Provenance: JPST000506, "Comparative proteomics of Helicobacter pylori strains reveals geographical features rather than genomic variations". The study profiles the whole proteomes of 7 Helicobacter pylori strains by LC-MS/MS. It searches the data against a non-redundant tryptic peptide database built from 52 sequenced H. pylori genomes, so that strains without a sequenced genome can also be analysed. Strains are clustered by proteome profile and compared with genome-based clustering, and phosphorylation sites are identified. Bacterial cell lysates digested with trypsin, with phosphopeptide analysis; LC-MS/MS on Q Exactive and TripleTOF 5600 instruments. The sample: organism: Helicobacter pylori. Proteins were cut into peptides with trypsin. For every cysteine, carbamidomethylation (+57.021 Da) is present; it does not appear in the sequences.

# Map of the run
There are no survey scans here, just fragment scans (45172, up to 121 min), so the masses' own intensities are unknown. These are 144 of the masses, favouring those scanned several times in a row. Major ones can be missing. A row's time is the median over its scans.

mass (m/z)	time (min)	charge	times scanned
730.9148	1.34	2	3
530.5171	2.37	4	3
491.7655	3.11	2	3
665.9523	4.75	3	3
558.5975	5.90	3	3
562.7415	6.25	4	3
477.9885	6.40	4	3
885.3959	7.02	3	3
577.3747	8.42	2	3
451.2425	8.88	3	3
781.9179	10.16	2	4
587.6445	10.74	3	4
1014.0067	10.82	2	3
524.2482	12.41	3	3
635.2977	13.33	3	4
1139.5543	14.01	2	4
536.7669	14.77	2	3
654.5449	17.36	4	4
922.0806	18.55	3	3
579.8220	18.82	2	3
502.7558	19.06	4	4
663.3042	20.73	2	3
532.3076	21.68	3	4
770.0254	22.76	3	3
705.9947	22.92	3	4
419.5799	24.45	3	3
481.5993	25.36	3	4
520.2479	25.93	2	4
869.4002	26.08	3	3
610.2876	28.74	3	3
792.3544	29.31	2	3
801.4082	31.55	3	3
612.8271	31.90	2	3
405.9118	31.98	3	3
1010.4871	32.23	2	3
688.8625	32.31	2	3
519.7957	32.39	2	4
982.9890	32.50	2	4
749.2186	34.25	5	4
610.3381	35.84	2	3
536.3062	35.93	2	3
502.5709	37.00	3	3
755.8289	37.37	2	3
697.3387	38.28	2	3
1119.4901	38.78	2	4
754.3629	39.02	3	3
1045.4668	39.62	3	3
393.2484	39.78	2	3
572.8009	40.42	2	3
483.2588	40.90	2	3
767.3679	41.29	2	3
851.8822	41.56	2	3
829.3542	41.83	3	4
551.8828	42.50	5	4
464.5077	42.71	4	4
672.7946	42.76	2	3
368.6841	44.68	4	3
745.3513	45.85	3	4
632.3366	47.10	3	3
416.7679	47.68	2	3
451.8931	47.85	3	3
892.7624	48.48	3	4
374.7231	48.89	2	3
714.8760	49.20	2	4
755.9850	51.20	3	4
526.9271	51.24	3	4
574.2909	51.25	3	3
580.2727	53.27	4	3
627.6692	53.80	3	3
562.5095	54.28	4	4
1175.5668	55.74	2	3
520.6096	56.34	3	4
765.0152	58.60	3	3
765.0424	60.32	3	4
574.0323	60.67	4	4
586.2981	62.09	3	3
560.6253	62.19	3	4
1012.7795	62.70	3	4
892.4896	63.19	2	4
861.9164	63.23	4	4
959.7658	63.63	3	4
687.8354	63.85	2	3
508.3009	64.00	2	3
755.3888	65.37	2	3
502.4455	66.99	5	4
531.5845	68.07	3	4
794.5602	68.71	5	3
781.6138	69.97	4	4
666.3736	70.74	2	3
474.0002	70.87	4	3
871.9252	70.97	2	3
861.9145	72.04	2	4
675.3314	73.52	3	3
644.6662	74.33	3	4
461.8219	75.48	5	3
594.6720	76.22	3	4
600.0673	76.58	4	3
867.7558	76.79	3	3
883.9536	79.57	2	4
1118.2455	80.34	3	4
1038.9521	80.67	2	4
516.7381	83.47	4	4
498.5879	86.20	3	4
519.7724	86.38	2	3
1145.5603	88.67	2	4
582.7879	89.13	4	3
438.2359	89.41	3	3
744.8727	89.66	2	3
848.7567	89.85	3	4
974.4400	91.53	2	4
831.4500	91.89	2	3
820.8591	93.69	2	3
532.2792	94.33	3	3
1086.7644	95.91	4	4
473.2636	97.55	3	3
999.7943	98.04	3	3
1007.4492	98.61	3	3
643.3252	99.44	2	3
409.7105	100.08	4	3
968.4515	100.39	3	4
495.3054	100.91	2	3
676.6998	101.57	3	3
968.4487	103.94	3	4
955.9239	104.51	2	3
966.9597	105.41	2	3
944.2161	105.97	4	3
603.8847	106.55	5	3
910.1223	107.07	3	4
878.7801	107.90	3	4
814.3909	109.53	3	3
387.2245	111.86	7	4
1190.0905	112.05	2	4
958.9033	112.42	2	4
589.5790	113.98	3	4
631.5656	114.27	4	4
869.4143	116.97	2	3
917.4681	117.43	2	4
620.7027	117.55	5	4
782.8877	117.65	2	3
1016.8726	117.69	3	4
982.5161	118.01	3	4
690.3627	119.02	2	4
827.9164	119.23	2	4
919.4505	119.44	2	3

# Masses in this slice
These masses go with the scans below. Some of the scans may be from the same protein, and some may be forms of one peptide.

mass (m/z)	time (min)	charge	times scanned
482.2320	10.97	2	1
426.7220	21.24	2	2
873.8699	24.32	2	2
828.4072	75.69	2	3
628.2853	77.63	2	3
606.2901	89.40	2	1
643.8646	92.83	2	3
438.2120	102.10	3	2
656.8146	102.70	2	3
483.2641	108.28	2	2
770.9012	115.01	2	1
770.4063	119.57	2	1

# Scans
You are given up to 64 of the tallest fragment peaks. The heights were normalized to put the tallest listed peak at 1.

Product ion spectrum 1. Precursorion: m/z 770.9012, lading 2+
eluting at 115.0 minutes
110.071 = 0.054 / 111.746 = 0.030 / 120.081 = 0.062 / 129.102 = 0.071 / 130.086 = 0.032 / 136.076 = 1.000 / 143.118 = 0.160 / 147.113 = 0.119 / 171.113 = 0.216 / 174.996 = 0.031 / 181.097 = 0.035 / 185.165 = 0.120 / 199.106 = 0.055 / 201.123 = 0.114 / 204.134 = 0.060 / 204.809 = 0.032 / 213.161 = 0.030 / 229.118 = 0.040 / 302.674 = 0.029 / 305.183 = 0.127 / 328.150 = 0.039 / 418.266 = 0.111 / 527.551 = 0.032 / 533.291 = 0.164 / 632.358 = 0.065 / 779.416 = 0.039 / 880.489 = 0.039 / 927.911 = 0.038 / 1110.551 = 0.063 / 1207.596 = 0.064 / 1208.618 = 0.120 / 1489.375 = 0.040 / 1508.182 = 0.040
Possible sequences:
#1 GIYPTETFVN[Deamidated]LTGK [99%]
Ions assigned: 136.076 (imm(Y)), 171.113 (b2), 533.291 (y5), 143.118 (a2), 305.183 (y3), 147.113 (y1), 201.123 (internal N[Deamidated]L-CO), 418.266 (y4), 129.102 (y1-H2O), 632.358 (y6), 1110.551 (y10), 120.081 (imm(F)), 204.134 (y2), 199.106 (internal PT), 229.118 (internal N[Deamidated]L), 779.416 (y7), 880.489 (y8), 328.150 (internal PTE), 181.097 (internal PT-H2O), 130.086 (y1-NH3)

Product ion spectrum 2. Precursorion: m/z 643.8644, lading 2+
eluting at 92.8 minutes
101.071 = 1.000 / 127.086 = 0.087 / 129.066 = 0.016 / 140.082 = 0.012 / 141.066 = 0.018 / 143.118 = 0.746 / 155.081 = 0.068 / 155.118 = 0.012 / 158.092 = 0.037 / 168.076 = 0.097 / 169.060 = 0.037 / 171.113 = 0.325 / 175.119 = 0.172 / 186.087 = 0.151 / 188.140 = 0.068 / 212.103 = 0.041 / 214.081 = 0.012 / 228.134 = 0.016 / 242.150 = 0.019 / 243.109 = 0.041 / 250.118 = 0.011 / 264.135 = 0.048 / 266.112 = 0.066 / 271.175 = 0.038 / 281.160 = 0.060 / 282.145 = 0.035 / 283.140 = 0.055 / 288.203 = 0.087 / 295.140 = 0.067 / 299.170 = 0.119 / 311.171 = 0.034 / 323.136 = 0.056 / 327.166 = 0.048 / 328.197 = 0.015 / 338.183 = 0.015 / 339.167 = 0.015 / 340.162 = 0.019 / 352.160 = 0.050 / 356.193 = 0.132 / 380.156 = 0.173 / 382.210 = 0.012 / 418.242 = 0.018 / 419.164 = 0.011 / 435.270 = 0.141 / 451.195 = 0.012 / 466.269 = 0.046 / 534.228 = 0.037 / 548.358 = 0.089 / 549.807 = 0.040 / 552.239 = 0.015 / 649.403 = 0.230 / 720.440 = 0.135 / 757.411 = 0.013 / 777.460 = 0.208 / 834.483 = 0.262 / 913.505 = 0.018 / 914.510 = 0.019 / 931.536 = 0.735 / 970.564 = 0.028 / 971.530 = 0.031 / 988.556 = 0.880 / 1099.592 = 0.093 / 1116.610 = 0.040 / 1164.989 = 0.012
Possible sequences:
#1 GLQGPGGATLFLR [99%]
Ions assigned: 101.071 (imm(Q)), 988.556 (y10), 143.118 (a2), 931.536 (y9), 171.113 (b2), 834.483 (y8), 649.403 (y5), 777.460 (y7), 175.119 (y1), 186.087 (internal QG), 435.270 (y3), 720.440 (y6), 356.193 (b4), 299.170 (b3), 1099.592 (y11-NH3), 548.358 (y4), 127.086 (internal GP-CO), 288.203 (y2), 155.081 (internal GP), 281.160 (b3-H2O), 283.140 (internal QGP), 466.269 (y9(2+)), 212.103 (internal GPG), 1116.610 (y11), 549.807 (y11-H2O(2+)), 271.175 (a3), 158.092 (y1-NH3), 282.145 (b3-NH3), 971.530 (y10-NH3), 340.162 (internal QGPG), 914.510 (y9-NH3), 242.150 (internal LQ), 418.242 (y3-NH3), 129.066 (internal GA), 339.167 (b4-NH3), 328.197 (a4), 338.183 (b4-H2O)

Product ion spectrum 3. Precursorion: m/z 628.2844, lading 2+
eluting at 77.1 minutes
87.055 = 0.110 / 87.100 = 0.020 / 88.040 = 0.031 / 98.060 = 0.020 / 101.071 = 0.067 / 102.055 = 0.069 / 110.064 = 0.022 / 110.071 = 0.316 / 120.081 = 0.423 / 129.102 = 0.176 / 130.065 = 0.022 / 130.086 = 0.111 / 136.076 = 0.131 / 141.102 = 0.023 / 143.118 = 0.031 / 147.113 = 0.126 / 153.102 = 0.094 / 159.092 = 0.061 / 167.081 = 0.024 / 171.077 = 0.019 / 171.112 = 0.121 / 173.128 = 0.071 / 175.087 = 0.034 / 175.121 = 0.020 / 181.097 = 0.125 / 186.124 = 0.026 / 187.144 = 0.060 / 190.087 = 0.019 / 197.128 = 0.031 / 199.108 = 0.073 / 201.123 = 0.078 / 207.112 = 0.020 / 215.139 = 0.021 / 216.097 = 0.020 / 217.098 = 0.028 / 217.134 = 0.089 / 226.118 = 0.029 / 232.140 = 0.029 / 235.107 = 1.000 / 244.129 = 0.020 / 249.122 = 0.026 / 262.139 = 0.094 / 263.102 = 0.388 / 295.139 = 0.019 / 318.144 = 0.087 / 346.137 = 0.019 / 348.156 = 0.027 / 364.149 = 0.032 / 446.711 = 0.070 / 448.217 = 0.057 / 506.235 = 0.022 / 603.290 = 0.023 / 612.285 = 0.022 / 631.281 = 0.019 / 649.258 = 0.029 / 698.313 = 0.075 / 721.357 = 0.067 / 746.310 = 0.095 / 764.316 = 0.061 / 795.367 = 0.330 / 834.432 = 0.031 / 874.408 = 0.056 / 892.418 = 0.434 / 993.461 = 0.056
Possible sequences:
#1 DFTPPSYWDK [99%]
Ions assigned: 235.107 (a2), 892.418 (y7), 120.081 (imm(F)), 263.102 (b2), 795.367 (y6), 129.102 (y1-H2O), 136.076 (imm(Y)), 147.113 (y1), 181.097 (internal TP-H2O), 171.112 (internal TP-CO), 130.086 (y1-NH3), 746.310 (internal PPSYWD), 262.139 (y2), 698.313 (y5), 199.108 (internal TP), 446.711 (y7(2+)), 159.092 (imm(W)), 448.217 (y3), 993.461 (y8), 874.408 (y7-H2O), 364.149 (b3), 88.040 (a1), 649.258 (internal PSYWD), 348.156 (internal PSY), 249.122 (internal FT), 244.129 (y2-H2O), 346.137 (b3-H2O), 631.281 (internal PPSYW)

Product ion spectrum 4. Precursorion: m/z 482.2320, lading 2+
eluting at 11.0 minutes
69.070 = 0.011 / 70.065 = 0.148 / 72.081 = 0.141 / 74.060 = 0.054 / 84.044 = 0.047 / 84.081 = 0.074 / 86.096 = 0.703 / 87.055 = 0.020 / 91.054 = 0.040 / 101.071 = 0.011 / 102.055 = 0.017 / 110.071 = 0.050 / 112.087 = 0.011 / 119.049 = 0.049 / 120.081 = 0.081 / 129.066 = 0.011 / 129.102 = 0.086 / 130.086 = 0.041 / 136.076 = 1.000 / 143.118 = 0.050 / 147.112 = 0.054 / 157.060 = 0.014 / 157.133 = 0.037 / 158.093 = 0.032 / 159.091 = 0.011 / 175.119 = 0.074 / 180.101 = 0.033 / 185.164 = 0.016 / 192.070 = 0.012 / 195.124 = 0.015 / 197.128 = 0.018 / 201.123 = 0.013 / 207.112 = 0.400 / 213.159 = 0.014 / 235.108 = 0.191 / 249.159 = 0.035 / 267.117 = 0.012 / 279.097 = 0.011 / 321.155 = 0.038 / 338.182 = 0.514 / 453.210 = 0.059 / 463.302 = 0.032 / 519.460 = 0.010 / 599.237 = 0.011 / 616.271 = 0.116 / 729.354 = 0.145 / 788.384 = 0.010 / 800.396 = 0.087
Possible sequences:
#1 YALYDYR [99%]
Ions assigned: 136.076 (imm(Y)), 86.096 (imm(L/I)), 338.182 (y2), 207.112 (a2), 235.108 (b2), 729.354 (y5), 616.271 (y4), 800.396 (y6), 175.119 (y1), 453.210 (y3), 321.155 (y2-NH3), 158.093 (y1-NH3), 279.097 (internal YD), 112.087 (imm(R-NH3))

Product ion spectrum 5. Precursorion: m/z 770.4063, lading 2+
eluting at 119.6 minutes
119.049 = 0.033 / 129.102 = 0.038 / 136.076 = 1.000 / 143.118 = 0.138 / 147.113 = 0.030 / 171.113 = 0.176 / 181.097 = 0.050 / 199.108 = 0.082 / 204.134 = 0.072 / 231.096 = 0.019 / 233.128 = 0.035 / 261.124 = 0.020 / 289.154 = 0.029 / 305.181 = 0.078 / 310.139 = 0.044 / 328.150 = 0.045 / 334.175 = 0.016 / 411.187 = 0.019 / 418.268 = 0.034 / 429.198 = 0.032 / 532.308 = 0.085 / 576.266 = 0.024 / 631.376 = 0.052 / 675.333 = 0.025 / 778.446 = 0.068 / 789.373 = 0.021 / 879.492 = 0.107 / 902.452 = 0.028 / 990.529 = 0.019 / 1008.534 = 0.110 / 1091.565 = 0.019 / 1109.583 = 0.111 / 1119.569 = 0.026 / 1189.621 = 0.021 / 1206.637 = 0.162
Compared with scan 1, the neutral mass is about 0.99 Da lighter. The peaks in common include that scan's b2, y1, y2, y3 and y4. Shifted by that mass: scan 1's y5 to 532.308, y6 to 631.376, y8 to 879.492, y10 to 1109.583.
Possible sequences:
#1 GIYPTETFVNLTGK [99%]
Ions assigned: 136.076 (imm(Y)), 171.113 (b2), 1206.637 (y11), 143.118 (a2), 1109.583 (y10), 1008.534 (y9), 879.492 (y8), 532.308 (y5), 199.108 (internal PT), 305.181 (y3), 204.134 (y2), 778.446 (y7), 631.376 (y6), 181.097 (internal PT-H2O), 328.150 (internal PTE), 310.139 (internal PTE-H2O), 129.102 (y1-H2O), 233.128 (internal YP-CO), 418.268 (y4), 429.198 (internal PTET), 147.113 (y1), 675.333 (internal PTETFV), 576.266 (internal PTETF), 261.124 (internal YP), 1091.565 (y10-H2O), 990.529 (y9-H2O), 231.096 (internal TE), 334.175 (b3)

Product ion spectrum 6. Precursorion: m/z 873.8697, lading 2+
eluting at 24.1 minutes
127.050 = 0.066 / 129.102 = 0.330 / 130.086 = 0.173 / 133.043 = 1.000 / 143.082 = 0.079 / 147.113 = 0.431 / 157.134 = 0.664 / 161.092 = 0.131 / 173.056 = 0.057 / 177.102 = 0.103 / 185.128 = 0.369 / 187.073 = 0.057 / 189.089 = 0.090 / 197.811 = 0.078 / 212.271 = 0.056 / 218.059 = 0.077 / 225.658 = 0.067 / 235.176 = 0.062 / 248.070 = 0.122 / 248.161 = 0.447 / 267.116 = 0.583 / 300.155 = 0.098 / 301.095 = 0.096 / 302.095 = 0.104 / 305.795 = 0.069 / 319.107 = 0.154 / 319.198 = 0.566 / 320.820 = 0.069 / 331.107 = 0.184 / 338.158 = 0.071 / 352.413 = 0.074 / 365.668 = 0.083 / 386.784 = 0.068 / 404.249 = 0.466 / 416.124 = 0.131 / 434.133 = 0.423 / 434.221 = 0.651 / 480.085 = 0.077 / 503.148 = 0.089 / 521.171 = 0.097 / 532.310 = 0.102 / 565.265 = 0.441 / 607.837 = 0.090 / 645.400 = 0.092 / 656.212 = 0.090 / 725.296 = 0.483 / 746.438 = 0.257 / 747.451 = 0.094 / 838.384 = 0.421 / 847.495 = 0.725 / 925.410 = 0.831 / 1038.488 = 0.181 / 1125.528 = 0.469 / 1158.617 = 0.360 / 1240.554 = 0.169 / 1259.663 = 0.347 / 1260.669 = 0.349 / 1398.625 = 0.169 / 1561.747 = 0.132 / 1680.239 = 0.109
Possible sequences:
#1 TSCGTDSLSLCMN[Deamidated]ATK [99%]
Ions assigned: 133.043 (imm(C(cam))), 925.410 (y8), 434.221 (y4), 319.198 (y3), 725.296 (y6), 1125.528 (y10), 248.161 (y2), 565.265 (y5), 147.113 (y1), 434.133 (internal CGTD), 838.384 (y7), 129.102 (y1-H2O), 331.107 (b3-H2O), 1038.488 (y9), 130.086 (y1-NH3), 1240.554 (y11), 1398.625 (y13), 319.107 (internal CGT), 161.092 (a2), 248.070 (internal SC), 301.095 (internal CGT-H2O), 189.089 (b2), 218.059 (internal CG), 187.073 (internal N[Deamidated]A)

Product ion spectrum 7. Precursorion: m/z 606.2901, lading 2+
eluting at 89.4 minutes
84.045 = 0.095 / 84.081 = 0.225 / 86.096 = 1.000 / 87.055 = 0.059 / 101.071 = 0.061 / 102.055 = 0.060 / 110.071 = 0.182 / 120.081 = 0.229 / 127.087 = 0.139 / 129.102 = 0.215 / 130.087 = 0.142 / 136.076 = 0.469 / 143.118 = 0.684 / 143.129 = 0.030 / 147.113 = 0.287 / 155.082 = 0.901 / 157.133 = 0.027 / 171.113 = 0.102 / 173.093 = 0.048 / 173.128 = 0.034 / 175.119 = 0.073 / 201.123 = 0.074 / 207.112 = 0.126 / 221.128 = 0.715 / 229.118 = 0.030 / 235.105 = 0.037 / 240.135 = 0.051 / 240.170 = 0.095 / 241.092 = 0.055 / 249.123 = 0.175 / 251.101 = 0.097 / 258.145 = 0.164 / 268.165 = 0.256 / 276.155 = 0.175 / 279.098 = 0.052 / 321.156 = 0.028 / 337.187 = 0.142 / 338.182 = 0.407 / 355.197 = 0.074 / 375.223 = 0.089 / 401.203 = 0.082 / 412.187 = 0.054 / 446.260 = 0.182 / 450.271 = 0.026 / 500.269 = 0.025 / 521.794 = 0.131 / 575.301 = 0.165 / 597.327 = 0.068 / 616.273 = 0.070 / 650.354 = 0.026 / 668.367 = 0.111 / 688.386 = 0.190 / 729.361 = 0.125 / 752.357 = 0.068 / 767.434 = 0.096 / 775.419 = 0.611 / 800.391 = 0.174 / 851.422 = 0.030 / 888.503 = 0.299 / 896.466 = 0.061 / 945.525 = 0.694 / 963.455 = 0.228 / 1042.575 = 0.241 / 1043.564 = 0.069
Compared with scan 4, the neutral mass is about 248.12 Da heavier. Recurring here: that scan's y1, y2, y4, y5 and y6.
Possible sequences:
#1 TFYALYDYR [90%]
Ions assigned: 86.096 (imm(L/I)), 221.128 (a2), 136.076 (imm(Y)), 338.182 (y2), 120.081 (imm(F)), 963.455 (y7), 249.123 (b2), 800.391 (y6), 729.361 (y5), 175.119 (y1), 616.273 (y4), 412.187 (b3), 321.156 (y2-NH3)

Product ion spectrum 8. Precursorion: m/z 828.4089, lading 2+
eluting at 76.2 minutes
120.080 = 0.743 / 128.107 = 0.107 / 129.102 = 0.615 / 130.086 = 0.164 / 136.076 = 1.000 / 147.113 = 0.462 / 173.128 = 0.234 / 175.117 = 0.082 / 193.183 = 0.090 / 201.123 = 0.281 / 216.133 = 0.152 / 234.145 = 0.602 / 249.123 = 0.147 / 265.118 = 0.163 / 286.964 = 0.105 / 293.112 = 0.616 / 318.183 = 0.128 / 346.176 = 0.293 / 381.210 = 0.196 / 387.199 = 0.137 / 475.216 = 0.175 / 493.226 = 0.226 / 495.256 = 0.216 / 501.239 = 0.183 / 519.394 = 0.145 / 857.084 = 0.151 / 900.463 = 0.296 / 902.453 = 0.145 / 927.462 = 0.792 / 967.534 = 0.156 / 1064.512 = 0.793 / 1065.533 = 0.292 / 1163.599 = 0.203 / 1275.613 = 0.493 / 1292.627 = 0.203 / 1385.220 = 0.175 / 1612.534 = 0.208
Possible sequences:
#1 VTYEVHGDFINFSK [99%]
Ions assigned: 136.076 (imm(Y)), 1064.512 (y9), 927.462 (y8), 120.080 (imm(F)), 293.112 (internal YE), 129.102 (y1-H2O), 234.145 (y2), 1275.613 (b11), 147.113 (y1), 346.176 (b3-H2O), 201.123 (b2), 173.128 (a2), 493.226 (b4), 495.256 (y4), 1163.599 (y10), 1292.627 (y11), 381.210 (y3), 475.216 (b4-H2O), 130.086 (y1-NH3), 265.118 (internal TY), 216.133 (y2-H2O)

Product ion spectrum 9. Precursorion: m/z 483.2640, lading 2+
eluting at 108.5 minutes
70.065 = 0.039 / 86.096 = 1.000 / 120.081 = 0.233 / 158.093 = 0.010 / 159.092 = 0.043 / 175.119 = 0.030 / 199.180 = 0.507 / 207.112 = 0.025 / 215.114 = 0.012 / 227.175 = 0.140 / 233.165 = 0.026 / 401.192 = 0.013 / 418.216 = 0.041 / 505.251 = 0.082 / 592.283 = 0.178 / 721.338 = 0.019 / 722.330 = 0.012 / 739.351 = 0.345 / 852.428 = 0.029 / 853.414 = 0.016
Possible sequences:
#1 LLFSSWGR [99%]
Ions assigned: 86.096 (imm(L/I)), 199.180 (a2), 739.351 (y6), 120.081 (imm(F)), 592.283 (y5), 227.175 (b2), 505.251 (y4), 159.092 (imm(W)), 418.216 (y3), 175.119 (y1), 852.428 (y7), 721.338 (y6-H2O), 401.192 (y3-NH3), 722.330 (y6-NH3), 215.114 (y2-NH3), 158.093 (y1-NH3)

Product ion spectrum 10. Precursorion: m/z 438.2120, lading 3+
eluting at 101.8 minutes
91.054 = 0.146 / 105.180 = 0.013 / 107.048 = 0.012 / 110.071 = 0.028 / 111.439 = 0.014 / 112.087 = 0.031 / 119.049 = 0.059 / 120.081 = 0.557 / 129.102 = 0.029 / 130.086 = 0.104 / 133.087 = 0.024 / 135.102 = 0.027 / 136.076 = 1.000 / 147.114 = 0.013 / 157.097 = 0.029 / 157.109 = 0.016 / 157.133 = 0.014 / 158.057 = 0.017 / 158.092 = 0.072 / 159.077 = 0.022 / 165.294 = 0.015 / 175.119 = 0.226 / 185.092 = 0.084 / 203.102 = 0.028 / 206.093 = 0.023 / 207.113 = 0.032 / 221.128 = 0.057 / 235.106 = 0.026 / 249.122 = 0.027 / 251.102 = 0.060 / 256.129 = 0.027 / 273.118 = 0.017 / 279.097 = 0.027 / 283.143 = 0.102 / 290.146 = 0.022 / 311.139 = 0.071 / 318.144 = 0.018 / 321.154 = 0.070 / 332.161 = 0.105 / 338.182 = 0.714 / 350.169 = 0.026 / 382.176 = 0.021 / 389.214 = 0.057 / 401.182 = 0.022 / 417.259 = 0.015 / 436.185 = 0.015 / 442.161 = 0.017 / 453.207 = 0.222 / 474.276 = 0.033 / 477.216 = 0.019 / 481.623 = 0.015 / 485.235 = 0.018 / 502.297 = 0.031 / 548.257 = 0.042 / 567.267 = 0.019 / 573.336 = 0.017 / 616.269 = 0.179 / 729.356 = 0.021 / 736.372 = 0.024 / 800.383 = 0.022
Compared with scan 7, this peptide measures about 101.05 Da heavier. The peaks in common include scan 7's y1, y2, y4, y5 and y6. Moved by the same mass: that scan's b2 to 350.169 (b3 here).
Possible sequences:
#1 TTFYALYDYR [99%]
Ions assigned: 136.076 (imm(Y)), 338.182 (y2), 120.081 (imm(F)), 175.119 (y1), 453.207 (y3), 616.269 (y4), 332.161 (b3-H2O), 283.143 (internal FY-CO), 185.092 (b2-H2O), 158.092 (y1-NH3), 311.139 (internal FY), 321.154 (y2-NH3), 251.102 (internal YD-CO), 221.128 (internal TF-CO), 207.113 (internal YA-CO), 112.087 (imm(R-NH3)), 203.102 (b2), 249.122 (internal TF), 279.097 (internal YD), 235.106 (internal YA), 350.169 (b3), 800.383 (y6), 382.176 (internal FYA), 729.356 (y5), 442.161 (internal YDY), 157.109 (y1-H2O), 436.185 (y3-NH3)

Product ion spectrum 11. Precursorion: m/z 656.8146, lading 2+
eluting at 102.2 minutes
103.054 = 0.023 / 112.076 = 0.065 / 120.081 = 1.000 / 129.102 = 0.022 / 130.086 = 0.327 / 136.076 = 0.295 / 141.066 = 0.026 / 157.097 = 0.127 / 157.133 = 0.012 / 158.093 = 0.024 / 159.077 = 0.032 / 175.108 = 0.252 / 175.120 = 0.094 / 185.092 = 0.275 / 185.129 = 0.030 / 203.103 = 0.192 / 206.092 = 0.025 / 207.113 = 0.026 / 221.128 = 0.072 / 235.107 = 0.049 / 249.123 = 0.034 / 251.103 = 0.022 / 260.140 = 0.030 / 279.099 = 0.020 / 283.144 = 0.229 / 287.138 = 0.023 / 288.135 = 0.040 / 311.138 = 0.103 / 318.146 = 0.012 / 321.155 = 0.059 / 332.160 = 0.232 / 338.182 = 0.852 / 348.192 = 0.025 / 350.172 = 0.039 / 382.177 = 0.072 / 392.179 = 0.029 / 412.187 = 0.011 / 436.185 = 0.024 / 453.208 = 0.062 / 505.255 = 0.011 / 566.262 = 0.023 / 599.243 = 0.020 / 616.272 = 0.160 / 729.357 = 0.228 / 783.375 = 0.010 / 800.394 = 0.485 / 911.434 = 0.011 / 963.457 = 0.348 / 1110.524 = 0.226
The same neutral mass as scan 10, in a different charge state and at about the same time. Shared peaks include that scan's b2, b3, y1, y2, y3, y4, y5 and y6.
Possible sequences:
#1 TTFYALYDYR [99%]
Ions assigned: 120.081 (imm(F)), 338.182 (y2), 800.394 (y6), 963.457 (y7), 136.076 (imm(Y)), 185.092 (b2-H2O), 175.108 (a2), 332.160 (b3-H2O), 283.144 (internal FY-CO), 729.357 (y5), 1110.524 (y8), 203.103 (b2), 616.272 (y4), 311.138 (internal FY), 175.120 (y1), 221.128 (internal TF-CO), 382.177 (internal FYA), 453.208 (y3), 321.155 (y2-NH3), 235.107 (internal YA), 350.172 (b3), 249.123 (internal TF), 185.129 (internal AL), 392.179 (internal LYD), 207.113 (internal YA-CO), 348.192 (internal YAL), 158.093 (y1-NH3), 436.185 (y3-NH3), 566.262 (b5-H2O), 251.103 (internal YD-CO), 599.243 (y4-NH3), 279.099 (internal YD), 157.133 (internal AL-CO), 412.187 (internal TFY)

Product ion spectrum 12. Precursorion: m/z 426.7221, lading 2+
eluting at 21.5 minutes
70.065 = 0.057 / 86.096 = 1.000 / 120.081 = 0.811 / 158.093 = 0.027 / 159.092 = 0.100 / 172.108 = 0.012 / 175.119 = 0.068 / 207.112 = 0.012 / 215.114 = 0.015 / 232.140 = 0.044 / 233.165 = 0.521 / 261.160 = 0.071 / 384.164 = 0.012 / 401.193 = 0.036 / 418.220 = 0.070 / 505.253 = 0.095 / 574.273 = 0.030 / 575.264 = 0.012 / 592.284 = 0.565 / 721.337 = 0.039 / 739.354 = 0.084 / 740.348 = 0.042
Relative to scan 9, this peptide measures about 113.08 Da lighter. The peaks in common include that scan's y1, y3, y4, y5 and y6.
Possible sequences:
#1 LFSSWGR [99%]
Ions assigned: 86.096 (imm(L/I)), 120.081 (imm(F)), 592.284 (y5), 233.165 (a2), 159.092 (imm(W)), 505.253 (y4), 739.354 (y6), 261.160 (b2), 418.220 (y3), 175.119 (y1), 232.140 (y2), 721.337 (y6-H2O), 401.193 (y3-NH3), 574.273 (y5-H2O), 158.093 (y1-NH3), 215.114 (y2-NH3)

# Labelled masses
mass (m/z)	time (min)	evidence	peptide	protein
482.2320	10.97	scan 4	YALYDYR	hofC
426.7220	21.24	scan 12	LFSSWGR	hofC
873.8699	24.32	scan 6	TSCGTDSLSLCMN[Deamidated]ATK	hofC
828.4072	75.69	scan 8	VTYEVHGDFINFSK	hofC
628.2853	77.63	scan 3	DFTPPSYWDK	hofC
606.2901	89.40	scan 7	TFYALYDYR	hofC
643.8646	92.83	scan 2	GLQGPGGATLFLR	hofC
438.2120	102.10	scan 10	TTFYALYDYR	hofC
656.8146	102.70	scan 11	TTFYALYDYR	hofC
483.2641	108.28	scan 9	LLFSSWGR	hofC
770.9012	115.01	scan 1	GIYPTETFVN[Deamidated]LTGK	hofC
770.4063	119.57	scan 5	GIYPTETFVNLTGK	hofC

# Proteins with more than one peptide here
- Scans 1, 2, 3, 4, 5, 6, 7, 8, 9, 10, 11 and 12: 10 peptides of Outer membrane beta-barrel protein HofC (hofC, A0A0T6M6C4). These scans cover residues 30-43, 56-69, 104-129, 226-233, 302-311 and 339-351 of its 528 residues.